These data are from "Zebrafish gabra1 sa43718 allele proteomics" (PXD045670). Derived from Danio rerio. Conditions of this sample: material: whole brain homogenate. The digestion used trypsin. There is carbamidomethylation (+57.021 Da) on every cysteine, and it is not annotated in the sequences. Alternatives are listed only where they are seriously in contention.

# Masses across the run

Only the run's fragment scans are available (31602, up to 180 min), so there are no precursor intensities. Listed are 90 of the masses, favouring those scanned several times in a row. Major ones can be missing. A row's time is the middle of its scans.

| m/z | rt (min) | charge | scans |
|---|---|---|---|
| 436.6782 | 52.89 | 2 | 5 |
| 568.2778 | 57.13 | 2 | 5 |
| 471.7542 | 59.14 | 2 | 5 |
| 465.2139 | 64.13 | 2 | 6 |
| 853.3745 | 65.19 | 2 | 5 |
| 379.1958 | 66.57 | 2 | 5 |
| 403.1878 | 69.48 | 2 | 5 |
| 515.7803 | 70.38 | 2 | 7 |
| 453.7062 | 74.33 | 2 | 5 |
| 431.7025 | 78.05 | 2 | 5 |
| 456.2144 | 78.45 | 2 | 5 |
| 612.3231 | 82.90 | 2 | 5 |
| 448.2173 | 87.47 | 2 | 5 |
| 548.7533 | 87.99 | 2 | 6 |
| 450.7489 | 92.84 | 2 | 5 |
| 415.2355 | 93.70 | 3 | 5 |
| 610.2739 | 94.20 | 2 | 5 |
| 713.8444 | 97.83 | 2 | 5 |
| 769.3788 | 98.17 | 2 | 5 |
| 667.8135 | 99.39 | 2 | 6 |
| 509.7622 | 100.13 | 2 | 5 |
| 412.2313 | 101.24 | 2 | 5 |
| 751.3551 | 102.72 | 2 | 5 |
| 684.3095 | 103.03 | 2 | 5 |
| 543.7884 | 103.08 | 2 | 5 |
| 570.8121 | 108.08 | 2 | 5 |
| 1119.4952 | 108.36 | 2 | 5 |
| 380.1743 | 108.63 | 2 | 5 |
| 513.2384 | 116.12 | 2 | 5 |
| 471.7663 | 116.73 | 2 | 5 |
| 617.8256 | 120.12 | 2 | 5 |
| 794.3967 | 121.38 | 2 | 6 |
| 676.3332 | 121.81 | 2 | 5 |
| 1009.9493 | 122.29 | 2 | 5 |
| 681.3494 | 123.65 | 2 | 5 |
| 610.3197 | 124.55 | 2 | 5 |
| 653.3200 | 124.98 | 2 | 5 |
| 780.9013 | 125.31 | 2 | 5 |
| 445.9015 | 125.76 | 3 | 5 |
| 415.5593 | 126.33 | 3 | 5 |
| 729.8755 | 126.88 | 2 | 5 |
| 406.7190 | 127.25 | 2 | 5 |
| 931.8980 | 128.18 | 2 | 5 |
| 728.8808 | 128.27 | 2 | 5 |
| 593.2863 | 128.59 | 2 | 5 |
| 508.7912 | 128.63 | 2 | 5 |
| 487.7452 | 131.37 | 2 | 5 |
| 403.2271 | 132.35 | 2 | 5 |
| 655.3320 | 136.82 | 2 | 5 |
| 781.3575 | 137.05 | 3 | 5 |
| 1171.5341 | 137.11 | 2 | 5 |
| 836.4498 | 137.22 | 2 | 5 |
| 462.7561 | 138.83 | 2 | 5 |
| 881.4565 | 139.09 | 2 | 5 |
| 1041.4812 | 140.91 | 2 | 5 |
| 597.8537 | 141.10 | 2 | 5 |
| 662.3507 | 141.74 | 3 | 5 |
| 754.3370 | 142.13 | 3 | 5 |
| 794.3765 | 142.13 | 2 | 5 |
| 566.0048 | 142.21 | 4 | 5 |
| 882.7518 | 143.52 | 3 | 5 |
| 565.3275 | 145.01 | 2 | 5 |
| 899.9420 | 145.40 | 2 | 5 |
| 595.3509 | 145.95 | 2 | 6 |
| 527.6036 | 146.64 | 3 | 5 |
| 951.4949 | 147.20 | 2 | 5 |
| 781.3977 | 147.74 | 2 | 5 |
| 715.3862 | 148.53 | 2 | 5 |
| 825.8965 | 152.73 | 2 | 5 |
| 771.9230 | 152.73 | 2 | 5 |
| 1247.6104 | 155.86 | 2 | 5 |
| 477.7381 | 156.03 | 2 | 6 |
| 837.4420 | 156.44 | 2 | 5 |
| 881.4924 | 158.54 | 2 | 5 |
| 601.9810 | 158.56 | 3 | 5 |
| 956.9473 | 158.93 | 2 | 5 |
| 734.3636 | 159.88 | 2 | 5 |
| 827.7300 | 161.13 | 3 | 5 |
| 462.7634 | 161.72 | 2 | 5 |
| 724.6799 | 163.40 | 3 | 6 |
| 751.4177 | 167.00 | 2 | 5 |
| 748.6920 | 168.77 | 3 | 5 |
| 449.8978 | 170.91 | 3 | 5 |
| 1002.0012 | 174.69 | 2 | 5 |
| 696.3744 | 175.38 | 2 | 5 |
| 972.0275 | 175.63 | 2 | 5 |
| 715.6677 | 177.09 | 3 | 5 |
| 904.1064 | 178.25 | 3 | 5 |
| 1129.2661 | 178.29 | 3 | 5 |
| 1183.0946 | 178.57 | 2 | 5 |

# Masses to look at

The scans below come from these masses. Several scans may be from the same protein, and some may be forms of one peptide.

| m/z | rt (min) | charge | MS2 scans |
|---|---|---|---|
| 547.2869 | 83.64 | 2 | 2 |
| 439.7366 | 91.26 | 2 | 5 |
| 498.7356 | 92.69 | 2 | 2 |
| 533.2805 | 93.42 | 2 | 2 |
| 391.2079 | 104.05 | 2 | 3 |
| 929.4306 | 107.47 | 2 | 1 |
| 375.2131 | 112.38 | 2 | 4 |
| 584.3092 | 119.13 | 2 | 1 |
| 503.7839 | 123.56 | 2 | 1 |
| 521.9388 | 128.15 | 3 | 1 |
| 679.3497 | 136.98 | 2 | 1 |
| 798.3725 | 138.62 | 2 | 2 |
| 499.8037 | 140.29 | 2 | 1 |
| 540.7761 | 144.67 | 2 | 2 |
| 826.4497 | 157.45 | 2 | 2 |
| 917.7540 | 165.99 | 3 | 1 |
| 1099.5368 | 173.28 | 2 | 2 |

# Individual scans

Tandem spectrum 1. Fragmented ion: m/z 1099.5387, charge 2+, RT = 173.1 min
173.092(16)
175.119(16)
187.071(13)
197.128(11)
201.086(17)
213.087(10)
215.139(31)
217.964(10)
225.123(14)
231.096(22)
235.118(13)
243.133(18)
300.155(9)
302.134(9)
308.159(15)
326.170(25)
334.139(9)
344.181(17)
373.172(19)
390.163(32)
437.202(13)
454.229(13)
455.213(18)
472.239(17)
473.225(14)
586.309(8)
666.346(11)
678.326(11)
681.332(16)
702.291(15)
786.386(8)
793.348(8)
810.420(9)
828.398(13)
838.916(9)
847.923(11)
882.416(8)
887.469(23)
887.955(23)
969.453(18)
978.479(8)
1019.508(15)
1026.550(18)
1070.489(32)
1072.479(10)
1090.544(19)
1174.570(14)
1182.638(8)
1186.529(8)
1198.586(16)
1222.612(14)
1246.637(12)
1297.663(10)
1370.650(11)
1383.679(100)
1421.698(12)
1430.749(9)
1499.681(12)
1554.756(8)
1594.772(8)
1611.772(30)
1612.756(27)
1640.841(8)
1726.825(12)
Fragment annotation: y6 = 666.35, y9 +TSD = 969.45, y13 = 1383.68, y16 +DDI = 1726.83, b2 +TA = 173.09, b3 +E = 302.13, b4 +A = 373.17, b5 +V = 472.24, b7 +DD = 702.29, y15-17 = 1594.77, b5-18 = 454.23, int(EAV) = 300.16, int(DIP) = 326.17
Interpretation: TAEAVDDIPFGITSDDSVFAK 90%

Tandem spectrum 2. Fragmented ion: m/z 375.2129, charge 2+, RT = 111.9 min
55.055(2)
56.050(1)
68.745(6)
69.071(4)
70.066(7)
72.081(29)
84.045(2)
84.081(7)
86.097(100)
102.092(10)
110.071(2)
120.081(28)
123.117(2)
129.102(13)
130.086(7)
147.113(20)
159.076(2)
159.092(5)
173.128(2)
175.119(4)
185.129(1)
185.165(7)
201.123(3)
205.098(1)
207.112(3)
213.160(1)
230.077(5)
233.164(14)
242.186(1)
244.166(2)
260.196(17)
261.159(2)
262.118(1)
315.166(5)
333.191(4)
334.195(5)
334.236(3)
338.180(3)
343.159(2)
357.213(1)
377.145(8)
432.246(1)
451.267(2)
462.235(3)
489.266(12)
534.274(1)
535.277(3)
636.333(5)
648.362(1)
Fragment annotation: y1 +K = 147.11, y2 +I = 260.20, y4 +GD = 432.25, y5 +G = 489.27, y6 +F = 636.33, b2 +IF = 261.16, y1-18 = 129.10, y1-17 = 130.09, y2-18 = 242.19, y3-18 = 357.21, a2 = 233.16, int(FG) = 205.10, int(GGD) = 230.08, int(FGG) = 262.12, int(GGDI) = 343.16, int(FGGD) = 377.15, Imm-K-17 = 84.08, Imm-L/I = 86.10, Imm-F = 120.08
Interpretation: IFGGDIK 99%

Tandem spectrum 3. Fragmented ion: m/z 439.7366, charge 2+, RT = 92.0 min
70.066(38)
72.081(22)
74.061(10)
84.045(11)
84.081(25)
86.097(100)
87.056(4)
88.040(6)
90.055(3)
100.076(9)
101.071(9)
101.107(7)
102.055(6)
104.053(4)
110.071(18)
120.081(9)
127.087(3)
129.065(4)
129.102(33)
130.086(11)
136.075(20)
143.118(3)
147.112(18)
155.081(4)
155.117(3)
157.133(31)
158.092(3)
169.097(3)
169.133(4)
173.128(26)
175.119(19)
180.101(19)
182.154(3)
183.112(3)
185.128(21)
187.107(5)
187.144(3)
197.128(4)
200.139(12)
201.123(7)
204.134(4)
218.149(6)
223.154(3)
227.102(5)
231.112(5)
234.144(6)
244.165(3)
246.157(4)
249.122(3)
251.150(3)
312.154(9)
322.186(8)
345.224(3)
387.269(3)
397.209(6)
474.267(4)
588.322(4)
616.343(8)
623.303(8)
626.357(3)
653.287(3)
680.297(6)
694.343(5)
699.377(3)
Fragment annotation: y1 +K = 147.11, y2 +S = 234.14, y3 +Y = 397.21, y5 +PE = 623.30, y5(2+) = 312.15, y6 +A = 694.34, b2 +AL = 185.13, y1-18 = 129.10, y1-17 = 130.09, a2 = 157.13, int(AP) = 169.10, int(PE) = 227.10, Imm-P = 70.07, Imm-E-18 = 84.05, Imm-K-17 = 84.08, Imm-L/I = 86.10, Imm-K = 101.11, Imm-E = 102.06, Imm-Y = 136.08
Interpretation: ALAPEYSK 99%

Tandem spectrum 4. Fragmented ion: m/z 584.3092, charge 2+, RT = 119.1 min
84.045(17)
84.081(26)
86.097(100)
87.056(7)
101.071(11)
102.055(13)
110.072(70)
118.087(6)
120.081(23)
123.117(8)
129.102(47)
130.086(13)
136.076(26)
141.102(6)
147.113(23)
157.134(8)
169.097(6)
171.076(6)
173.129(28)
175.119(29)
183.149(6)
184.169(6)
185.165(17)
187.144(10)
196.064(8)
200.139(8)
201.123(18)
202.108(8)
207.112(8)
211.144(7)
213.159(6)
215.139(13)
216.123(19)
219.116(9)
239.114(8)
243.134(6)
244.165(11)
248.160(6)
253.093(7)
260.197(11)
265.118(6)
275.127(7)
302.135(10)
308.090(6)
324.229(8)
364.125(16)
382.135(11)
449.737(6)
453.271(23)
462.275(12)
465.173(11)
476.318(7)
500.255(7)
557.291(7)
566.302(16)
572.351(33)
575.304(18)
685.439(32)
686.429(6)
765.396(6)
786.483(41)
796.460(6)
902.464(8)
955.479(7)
Fragment annotation: y1 +R = 175.12, y5 = 572.35, y6 +L = 685.44, y7 +T = 786.48, y8(2+) +H = 462.28, b3 +EDH = 382.14, y8-18(2+) = 453.27, b3-18 = 364.13, b4-18 = 465.17, a1 = 102.06, parent-18(2+) = 575.30, int(TL-28) = 187.14, int(TL) = 215.14, int(HT) = 239.11, int(DH) = 253.09, Imm-E-18 = 84.05, Imm-L/I = 86.10, Imm-N = 87.06, Imm-H = 110.07
Interpretation: EDHTLGNIIR 99%

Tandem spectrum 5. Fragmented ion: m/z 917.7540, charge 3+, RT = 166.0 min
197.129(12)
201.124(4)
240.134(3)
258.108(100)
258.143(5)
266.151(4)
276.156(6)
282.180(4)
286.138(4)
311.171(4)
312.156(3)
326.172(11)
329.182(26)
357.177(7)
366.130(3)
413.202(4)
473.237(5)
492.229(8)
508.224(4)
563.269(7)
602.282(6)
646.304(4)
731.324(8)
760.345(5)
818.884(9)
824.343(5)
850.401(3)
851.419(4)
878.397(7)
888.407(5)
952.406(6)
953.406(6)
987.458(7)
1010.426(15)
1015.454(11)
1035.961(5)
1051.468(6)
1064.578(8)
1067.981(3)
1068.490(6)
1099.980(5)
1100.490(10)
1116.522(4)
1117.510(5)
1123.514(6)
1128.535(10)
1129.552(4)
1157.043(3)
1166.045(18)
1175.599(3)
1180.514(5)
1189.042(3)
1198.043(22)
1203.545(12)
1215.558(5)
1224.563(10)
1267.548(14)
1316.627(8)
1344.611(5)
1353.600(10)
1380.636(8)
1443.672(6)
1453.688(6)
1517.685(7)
Fragment annotation: y2 +EK = 276.16, y4 +SE = 492.23, y5 +A = 563.27, y7 +NM[Oxidation] = 824.34, y8 +Q = 952.41, y9 +V = 1051.47, y10 +E = 1180.51, y11 +S = 1267.55, y12 +L = 1380.64, y13 +H = 1517.69, y18(2+) = 1099.98, y20(2+) +PV = 1198.04, b3 +AAD = 258.11, b4 +V = 357.18, y2-18 = 258.14, y6-64 = 646.30, y7-64 = 760.35, y10-64 = 1116.52, y11-64 = 1203.55, y12-64 = 1316.63, y13-64 = 1453.69, y15-18(2+) = 888.41, y16-17(2+) = 953.41, y18-64(2+) = 1067.98, y20-64(2+) = 1166.05, y20-18(2+) = 1189.04, b12-18 = 1353.60, a4 = 329.18, int(VP) = 197.13, int(LS) = 201.12, int(ADV) = 286.14, int(DVP) = 312.16, int(PVE) = 326.17, int(PVEF) = 473.24, int(PVEFE) = 602.28, int(PVEFEE) = 731.32, y18-64(2+) iso1 = 1068.49, y18(2+) iso1 = 1100.49
Interpretation: AADVPVEFEEFHLSEVQNM[Oxidation]ASEEK 99%

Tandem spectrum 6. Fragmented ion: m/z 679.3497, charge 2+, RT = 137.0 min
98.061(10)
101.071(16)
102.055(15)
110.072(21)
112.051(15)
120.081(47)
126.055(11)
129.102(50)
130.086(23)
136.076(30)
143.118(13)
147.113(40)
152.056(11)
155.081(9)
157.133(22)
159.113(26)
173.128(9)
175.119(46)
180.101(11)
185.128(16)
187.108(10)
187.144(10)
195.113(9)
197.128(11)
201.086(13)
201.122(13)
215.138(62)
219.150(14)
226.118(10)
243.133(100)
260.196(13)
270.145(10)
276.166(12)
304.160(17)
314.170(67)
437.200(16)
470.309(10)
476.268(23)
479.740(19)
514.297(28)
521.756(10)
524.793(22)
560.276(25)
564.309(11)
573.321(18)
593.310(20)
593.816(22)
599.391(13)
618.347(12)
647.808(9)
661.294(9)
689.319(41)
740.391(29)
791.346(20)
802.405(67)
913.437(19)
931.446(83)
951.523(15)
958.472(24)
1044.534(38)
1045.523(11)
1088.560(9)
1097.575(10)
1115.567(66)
Fragment annotation: y1 +R = 175.12, y2 +E = 304.16, y4 +QQ = 560.28, y5 +E = 689.32, y6 +L = 802.41, y7 +E = 931.45, y8 +L = 1044.53, y9 +A = 1115.57, b2 +LE = 243.13, b3 +A = 314.17, y7-18 = 913.44, a2 = 215.14, int(AL-28) = 157.13, int(AL) = 185.13, int(EA) = 201.09, Imm-Q = 101.07, Imm-E = 102.06
Interpretation: LEALELEQQER 99%

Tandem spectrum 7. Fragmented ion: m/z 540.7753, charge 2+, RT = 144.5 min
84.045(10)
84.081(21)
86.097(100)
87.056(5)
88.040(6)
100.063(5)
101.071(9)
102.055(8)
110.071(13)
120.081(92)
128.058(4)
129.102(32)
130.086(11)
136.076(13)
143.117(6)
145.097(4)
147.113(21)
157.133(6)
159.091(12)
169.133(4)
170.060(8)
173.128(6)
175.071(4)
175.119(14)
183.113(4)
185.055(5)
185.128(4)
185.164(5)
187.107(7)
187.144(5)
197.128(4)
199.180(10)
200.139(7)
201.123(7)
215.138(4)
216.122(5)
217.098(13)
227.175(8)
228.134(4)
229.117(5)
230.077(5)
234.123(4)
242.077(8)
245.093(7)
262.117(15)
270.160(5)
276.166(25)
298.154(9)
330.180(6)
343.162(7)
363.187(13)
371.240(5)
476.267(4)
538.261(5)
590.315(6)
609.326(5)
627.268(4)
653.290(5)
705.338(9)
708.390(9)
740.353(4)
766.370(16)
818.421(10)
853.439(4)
Fragment annotation: y1 +R = 175.12, y2 +T = 276.17, y4 +FD = 538.26, y5 +D = 653.29, y6 +I = 766.37, b2-17 = 298.15, Imm-K-17 = 84.08, Imm-L/I = 86.10, Imm-D = 88.04, Imm-F = 120.08, Imm-W = 159.09
Interpretation: WKIDFDTR 90%
Likely also present: FNIDNITDK [z=2] - y1 = 147.11, b2 = 262.12, y3 = 363.19, y4 = 476.27, y5 = 590.32, y6 = 705.34, y7 = 818.42

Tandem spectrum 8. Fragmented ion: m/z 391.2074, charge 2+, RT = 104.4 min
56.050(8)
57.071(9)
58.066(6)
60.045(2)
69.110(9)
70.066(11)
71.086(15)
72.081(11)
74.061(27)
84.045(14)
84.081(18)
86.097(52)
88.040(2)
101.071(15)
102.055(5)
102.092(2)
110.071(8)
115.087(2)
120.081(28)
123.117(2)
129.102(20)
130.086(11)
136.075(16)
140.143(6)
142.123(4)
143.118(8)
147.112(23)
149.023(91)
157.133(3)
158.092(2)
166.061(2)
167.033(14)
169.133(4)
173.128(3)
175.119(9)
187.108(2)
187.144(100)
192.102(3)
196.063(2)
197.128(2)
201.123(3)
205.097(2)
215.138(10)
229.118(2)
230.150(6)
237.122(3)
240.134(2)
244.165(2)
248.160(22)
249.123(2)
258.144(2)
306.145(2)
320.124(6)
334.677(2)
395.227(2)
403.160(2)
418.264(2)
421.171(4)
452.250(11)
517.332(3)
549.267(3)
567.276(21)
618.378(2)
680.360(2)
Fragment annotation: y1 +K = 147.11, y2 +T = 248.16, y3 +F = 395.23, y4 +G = 452.25, y5 +D = 567.28, y6 +L = 680.36, b2 +TL = 215.14, y1-18 = 129.10, y1-17 = 130.09, y2-18 = 230.15, y5-18 = 549.27, b2-18 = 197.13, a1 = 74.06, a2 = 187.14, int(LD-28) = 201.12, int(GF) = 205.10, int(LD) = 229.12, int(FT) = 249.12, int(GFT) = 306.15, int(DGF) = 320.12, int(DGFT) = 421.17, Imm-K-17 = 84.08, Imm-L/I = 86.10, Imm-D = 88.04, Imm-F = 120.08
Interpretation: TLDGFTK 99%

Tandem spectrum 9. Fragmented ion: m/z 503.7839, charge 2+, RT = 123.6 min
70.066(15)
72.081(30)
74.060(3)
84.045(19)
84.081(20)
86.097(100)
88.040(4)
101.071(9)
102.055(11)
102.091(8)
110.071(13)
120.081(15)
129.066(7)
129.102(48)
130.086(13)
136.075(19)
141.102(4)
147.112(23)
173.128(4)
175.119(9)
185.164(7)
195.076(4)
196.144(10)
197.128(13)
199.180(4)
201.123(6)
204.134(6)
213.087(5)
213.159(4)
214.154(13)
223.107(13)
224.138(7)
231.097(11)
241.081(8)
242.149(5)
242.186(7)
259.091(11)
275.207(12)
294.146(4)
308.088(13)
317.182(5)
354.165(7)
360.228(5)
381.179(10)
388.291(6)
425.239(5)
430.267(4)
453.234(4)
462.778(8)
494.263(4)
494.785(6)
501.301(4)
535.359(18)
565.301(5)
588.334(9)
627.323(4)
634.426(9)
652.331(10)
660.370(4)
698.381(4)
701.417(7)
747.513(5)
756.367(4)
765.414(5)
Fragment annotation: y1 +K = 147.11, y2 +M[Oxidation] = 294.15, y3 +S = 381.18, y4 +I = 494.26, y5 +A = 565.30, y6 +S = 652.33, y7 +L = 765.41, b2 +QL = 242.15, y1-18 = 129.10, y1-17 = 130.09, y3-64 = 317.18, y4-64 = 430.27, y5-64 = 501.30, y6-64 = 588.33, y7-64 = 701.42, b2-18 = 224.14, b4-17 = 425.24, a1 = 101.07, a2 = 214.15, Imm-Q-17 = 84.05, Imm-K-17 = 84.08, Imm-L/I = 86.10
Interpretation: QLLSAISM[Oxidation]K 99%
Likely also present: EELVFLKK [z=2] - b2 = 259.09, y2 = 275.21, y3 = 388.29, y4 = 535.36, y5 = 634.43, y6 = 747.51

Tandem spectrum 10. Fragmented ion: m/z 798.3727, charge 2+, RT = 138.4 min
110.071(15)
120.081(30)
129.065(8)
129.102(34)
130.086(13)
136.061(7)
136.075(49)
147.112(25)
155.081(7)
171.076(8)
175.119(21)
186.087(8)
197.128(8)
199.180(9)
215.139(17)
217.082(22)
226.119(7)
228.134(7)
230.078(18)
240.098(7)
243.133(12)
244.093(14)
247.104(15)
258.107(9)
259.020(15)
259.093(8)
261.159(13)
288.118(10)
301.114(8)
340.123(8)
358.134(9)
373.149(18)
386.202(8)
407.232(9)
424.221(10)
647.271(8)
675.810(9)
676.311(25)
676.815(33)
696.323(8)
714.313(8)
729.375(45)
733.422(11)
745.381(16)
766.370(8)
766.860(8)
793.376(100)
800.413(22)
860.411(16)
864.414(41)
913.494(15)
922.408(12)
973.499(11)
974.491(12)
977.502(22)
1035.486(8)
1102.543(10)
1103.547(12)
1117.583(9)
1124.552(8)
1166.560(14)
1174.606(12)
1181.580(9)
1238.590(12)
Fragment annotation: y1 +K = 147.11, y3 +M[Oxidation]I = 407.23, y6 +SSD = 696.32, y7 +P = 793.38, y8 +A = 864.41, y9 +L = 977.50, y10 +F = 1124.55, y11 +G = 1181.58, y12 +G = 1238.59, b3 +GGD = 230.08, b4 +Q = 358.13, y1-18 = 129.10, y1-17 = 130.09, y7-64 = 729.38, y8-64 = 800.41, y9-64 = 913.49, y11-64 = 1117.58, y12-64 = 1174.61, b4-18 = 340.12, b8-18 = 714.31, parent-64(2+) = 766.37, int(GDQ) = 301.11, int(PSSDM[Oxidation]I) = 647.27, Imm-F = 120.08
Interpretation: GGDQGGFLAPSSDM[Oxidation]IK 99%

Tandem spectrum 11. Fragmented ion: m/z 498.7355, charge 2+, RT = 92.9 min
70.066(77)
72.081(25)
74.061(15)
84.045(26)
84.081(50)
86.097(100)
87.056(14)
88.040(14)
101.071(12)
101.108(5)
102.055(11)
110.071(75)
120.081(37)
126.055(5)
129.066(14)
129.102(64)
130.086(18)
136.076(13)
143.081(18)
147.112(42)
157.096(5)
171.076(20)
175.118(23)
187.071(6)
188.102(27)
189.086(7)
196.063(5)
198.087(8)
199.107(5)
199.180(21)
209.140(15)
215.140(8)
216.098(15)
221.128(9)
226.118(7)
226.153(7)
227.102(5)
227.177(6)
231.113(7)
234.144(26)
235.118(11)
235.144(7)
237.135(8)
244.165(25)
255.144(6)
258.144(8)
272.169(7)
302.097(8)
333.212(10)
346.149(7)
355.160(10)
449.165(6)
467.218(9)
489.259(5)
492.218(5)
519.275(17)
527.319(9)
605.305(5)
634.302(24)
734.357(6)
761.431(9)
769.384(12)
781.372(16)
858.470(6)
Fragment annotation: y1 +K = 147.11, y2 +S = 234.14, y3 +V = 333.21, y5 +GE = 519.28, y6 +D = 634.30, y7 +F = 781.37, b2 +NT = 216.10, y1-18 = 129.10, y1-17 = 130.09, b2-18 = 198.09, a1 = 87.06, a2 = 188.10, int(DGE) = 302.10, int(FDGE) = 449.17, Imm-V = 72.08, Imm-T = 74.06, Imm-E-18 = 84.05, Imm-K-17 = 84.08, Imm-D = 88.04, Imm-K = 101.11, Imm-E = 102.06, Imm-F = 120.08
Interpretation: NTFDGEVSK 99%

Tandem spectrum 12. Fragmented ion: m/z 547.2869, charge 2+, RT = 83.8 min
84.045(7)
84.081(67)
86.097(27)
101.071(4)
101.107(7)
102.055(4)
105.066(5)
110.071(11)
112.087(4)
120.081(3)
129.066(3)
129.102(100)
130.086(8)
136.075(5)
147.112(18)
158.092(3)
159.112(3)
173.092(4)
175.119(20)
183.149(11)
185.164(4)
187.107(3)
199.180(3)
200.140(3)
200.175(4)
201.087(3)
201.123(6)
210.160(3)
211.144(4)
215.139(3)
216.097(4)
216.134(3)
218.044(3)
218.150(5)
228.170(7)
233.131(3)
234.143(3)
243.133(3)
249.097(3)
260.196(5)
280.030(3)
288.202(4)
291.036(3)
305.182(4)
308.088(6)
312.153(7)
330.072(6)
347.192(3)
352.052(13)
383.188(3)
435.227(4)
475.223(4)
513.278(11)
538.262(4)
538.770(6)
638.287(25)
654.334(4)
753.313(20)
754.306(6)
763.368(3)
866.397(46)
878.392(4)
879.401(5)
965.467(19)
Fragment annotation: y1 +R = 175.12, y4 +NGE = 475.22, y5 +Y = 638.29, y6 +D = 753.31, y7 +I = 866.40, y8 +V = 965.47, b2 +KV = 228.17, y1-17 = 158.09, b2-18 = 210.16, b2-17 = 211.14, a1 = 101.11, a2 = 200.18, parent-17(2+) = 538.77, Imm-E-18 = 84.05, Imm-K-17 = 84.08, Imm-L/I = 86.10, Imm-E = 102.06, Imm-R-17 = 112.09, Imm-Y = 136.08
Interpretation: KVIDYNGER 99%

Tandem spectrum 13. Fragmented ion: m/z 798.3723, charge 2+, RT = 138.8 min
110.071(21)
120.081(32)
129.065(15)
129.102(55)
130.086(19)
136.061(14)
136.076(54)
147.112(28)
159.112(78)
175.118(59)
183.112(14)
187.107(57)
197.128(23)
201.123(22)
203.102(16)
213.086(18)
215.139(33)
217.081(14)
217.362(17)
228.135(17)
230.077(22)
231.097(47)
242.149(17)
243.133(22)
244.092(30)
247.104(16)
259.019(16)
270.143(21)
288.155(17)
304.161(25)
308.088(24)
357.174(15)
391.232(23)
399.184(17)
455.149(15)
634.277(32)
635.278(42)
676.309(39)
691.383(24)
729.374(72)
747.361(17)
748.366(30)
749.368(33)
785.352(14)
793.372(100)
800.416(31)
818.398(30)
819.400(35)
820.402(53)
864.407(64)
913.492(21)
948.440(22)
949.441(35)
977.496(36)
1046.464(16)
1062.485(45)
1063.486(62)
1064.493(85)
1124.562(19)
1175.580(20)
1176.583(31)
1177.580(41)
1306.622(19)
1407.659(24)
The same precursor as scan 10 and at about the same time. Shared peaks include that scan's b3, y1, y7, y8, y9 and y10.
Fragment annotation: y1 +K = 147.11, y7 = 793.37, y8 +A = 864.41, y9 +L = 977.50, y10 +F = 1124.56, b3 +GGD = 230.08, y1-18 = 129.10, y1-17 = 130.09, y7-64 = 729.37, y8-64 = 800.42, y9-64 = 913.49, b6-17 = 455.15, b9-18 = 785.35, Imm-F = 120.08
Interpretation: GGDQGGFLAPSSDM[Oxidation]IK 90%

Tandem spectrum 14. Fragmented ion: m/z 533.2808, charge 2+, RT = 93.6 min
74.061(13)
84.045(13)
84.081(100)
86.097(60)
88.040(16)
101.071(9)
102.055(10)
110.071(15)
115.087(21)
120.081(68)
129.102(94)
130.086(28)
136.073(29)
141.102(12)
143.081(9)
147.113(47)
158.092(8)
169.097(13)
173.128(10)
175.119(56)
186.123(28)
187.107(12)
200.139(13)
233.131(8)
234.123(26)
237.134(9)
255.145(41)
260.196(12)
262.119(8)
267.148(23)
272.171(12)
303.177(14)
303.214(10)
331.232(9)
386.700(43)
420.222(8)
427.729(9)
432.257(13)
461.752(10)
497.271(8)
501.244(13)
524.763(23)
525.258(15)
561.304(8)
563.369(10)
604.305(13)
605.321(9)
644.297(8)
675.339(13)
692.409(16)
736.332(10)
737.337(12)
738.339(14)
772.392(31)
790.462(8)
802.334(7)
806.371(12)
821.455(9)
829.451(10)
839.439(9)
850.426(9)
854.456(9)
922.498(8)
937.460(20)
Fragment annotation: y1 +K = 147.11, y2 +L = 260.20, y3 +A = 331.23, y7 = 850.43, y8 +S = 937.46, b7 = 806.37, y1-18 = 129.10, y1-17 = 130.09, parent-17(2+) = 524.76, Imm-E-18 = 84.05, Imm-K-17 = 84.08, Imm-L/I = 86.10, Imm-E = 102.06, Imm-F = 120.08
Interpretation: KSNFEEALK 99%
Likely also present: FFPAGDERK [z=2] - y2 = 303.21, y3 = 432.26, y5 = 604.31, y6 = 675.34, y7 = 772.39

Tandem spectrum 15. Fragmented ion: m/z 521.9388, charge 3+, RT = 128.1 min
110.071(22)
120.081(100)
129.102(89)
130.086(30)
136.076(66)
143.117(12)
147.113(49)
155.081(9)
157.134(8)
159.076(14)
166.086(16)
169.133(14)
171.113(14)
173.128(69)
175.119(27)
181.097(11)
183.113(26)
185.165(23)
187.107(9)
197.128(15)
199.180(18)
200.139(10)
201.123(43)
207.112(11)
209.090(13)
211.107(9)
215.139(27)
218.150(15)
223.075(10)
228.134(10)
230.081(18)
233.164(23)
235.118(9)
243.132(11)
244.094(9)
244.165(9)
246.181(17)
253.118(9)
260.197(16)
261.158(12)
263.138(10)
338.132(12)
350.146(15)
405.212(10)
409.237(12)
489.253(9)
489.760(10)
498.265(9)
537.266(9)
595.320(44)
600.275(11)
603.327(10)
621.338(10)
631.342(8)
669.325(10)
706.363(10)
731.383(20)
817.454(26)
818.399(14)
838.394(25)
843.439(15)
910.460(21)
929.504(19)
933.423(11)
Fragment annotation: y1 +K = 147.11, y2 +V = 246.18, y4 +HD = 498.27, y5 +P = 595.32, y8 +SDI = 910.46, y1-18 = 129.10, y1-17 = 130.09, b2-17 = 209.09, b3-17 = 338.13, b5-18 = 537.27, b8-18 = 838.39, Imm-H = 110.07
Interpretation: QPEVTVSDIPHDVK 90%

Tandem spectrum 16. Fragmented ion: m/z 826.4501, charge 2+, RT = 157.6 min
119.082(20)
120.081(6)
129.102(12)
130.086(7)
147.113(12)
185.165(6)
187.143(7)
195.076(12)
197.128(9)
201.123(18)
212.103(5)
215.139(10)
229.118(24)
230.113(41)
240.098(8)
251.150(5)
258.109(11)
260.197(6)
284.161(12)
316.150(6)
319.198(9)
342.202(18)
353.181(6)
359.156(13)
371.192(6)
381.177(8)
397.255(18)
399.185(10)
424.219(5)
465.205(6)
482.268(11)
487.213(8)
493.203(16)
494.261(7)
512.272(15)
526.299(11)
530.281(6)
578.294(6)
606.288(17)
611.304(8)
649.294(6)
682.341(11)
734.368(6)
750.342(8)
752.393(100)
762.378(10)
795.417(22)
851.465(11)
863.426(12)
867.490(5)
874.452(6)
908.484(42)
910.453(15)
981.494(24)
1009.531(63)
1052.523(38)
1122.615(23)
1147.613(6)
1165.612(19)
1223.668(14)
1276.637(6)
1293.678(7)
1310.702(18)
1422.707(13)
Fragment annotation: y1 +K = 147.11, y2 +I = 260.20, y3 +H = 397.26, y4 +E = 526.30, y6 +PE = 752.39, y7 +V = 851.47, y8 +G = 908.48, y9 +T = 1009.53, y10 +L = 1122.62, y11 +T = 1223.67, y12 +S = 1310.70, b2 +LD = 229.12, b3 +I = 342.20, b5 +ST = 530.28, y1-18 = 129.10, y1-17 = 130.09, y12-17 = 1293.68, b5-18 = 512.27, a2 = 201.12, int(TL-28) = 187.14, int(VP) = 197.13, int(TL) = 215.14, int(HI) = 251.15, int(DIS) = 316.15, int(PEEH) = 493.20, int(PEEHI) = 606.29
Interpretation: LDISTLTGVPEEHIK 99%
Likely also present: TQEQLAADLAEYTAK [z=2] - b2 = 230.11, y3 = 319.20, b3 = 359.16, b4 = 487.21, y5 = 611.30, y6 = 682.34, y8 = 910.45, y9 = 981.49, y10 = 1052.52, y11 = 1165.61, y13 = 1422.71

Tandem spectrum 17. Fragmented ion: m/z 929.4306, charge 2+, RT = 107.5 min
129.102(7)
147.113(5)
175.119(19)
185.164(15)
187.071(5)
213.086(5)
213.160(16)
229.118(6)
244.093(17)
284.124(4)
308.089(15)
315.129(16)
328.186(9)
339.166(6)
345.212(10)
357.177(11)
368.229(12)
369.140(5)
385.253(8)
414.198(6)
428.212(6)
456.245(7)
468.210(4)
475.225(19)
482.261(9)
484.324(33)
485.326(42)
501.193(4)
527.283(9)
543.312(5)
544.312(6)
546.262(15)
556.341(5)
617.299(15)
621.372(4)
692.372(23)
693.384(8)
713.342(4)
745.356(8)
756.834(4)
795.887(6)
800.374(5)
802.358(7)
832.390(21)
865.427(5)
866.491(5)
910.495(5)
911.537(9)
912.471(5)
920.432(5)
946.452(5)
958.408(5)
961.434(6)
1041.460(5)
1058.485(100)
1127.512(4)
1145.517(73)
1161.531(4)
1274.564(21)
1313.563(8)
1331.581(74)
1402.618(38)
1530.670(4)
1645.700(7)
Fragment annotation: y1 +R = 175.12, y4 +GNE = 475.23, y5 +A = 546.26, y6 +A = 617.30, y7 +Q = 745.36, y8 +S = 832.39, y9 +E = 961.43, y10 +P = 1058.49, y11 +S = 1145.52, y12 +E = 1274.56, y13 +G = 1331.58, y14 +A = 1402.62, y15 +Q = 1530.67, y16 +D = 1645.70, b2 +VL = 213.16, b3 +D = 328.19, b4 +Q = 456.25, b5 +A = 527.28, b7 +GE = 713.34, b8 +S = 800.37, y10-17 = 1041.46, y11-18 = 1127.51, y13-18 = 1313.56, y15-18(2+) = 756.83, a2 = 185.16, parent-18(2+) = 920.43, int(GE) = 187.07, int(LD) = 229.12, int(DQ) = 244.09, int(DQA) = 315.13, int(LDQ) = 357.18, int(LDQA) = 428.21
Interpretation: VLDQAGESPESQAAGNER 99%

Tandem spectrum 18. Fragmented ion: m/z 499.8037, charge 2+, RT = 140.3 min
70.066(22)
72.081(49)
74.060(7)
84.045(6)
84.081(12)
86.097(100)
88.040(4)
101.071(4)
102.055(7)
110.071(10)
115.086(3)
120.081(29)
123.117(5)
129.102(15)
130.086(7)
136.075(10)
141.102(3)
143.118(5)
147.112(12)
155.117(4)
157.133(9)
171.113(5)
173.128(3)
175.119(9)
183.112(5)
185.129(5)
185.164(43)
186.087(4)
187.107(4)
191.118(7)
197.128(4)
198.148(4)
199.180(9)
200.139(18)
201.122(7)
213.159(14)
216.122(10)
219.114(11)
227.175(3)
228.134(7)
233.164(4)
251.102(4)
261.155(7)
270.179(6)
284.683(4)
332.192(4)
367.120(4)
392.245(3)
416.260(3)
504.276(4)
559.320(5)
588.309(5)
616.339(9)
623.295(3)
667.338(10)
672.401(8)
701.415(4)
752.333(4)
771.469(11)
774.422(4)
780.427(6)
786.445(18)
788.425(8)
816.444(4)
Fragment annotation: y1 +K = 147.11, y2 +N = 261.16, y3 +A = 332.19, y5 +NL = 559.32, y6 +G = 616.34, y8 +GL = 786.45, b2 +VL = 213.16, b3 +G = 270.18, y1-18 = 129.10, y1-17 = 130.09, a2 = 185.16, int(LG-28) = 143.12, int(LA-28) = 157.13, int(LG) = 171.11, int(LA) = 185.13, int(AN) = 186.09, int(NL-28) = 200.14, int(NL) = 228.13, Imm-V = 72.08, Imm-K-17 = 84.08, Imm-L/I = 86.10
Interpretation: VLGLGNLANK 99%

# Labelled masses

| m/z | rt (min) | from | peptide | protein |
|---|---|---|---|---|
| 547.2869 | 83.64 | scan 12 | KVIDYNGER | p4hb |
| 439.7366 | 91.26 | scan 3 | ALAPEYSK | p4hb |
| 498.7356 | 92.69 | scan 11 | NTFDGEVSK | p4hb |
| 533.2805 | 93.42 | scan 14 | KSNFEEALK | p4hb |
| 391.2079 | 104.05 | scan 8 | TLDGFTK | p4hb |
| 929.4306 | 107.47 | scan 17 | VLDQAGESPESQAAGNER | scg2b |
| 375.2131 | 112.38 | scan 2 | IFGGDIK | p4hb |
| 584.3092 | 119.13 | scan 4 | EDHTLGNIIR | polr2j |
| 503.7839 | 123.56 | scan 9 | QLLSAISM[Oxidation]K | scg2b |
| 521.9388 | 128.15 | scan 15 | QPEVTVSDIPHDVK | scg2b |
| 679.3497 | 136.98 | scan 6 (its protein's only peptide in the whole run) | LEALELEQQER | mprip (rests on one peptide) |
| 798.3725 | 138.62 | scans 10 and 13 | GGDQGGFLAPSSDM[Oxidation]IK | scg2b |
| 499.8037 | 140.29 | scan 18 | VLGLGNLANK | scg2b |
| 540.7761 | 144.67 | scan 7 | WKIDFDTR | ndufs4 |
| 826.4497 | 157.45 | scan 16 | LDISTLTGVPEEHIK | ndufs4 |
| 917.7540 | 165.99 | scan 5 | AADVPVEFEEFHLSEVQNM[Oxidation]ASEEK | idh3b |
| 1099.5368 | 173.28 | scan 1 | TAEAVDDIPFGITSDDSVFAK | p4hb |

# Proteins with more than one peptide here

- Scans 1, 2, 3, 8, 11, 12 and 14: 7 peptides of Protein disulfide-isomerase (p4hb, A0A0R4IPV5). These scans cover residues 29-37, 56-63, 173-193, 212-220, 246-252 and 451-466 of its 509 residues.
- Scans 7 and 16: 2 peptides of NADH dehydrogenase [ubiquinone] iron-sulfur protein 4, mitochondrial (ndufs4, Q502E4). These scans cover residues 52-66 and 90-97 of its 168 residues.
- Scans 9, 10, 13, 15, 17 and 18: 5 peptides of Secretogranin-2b (scg2b, A0JMK6). These scans cover residues 38-53, 119-136, 335-343, 393-406 and 413-422 of its 583 residues.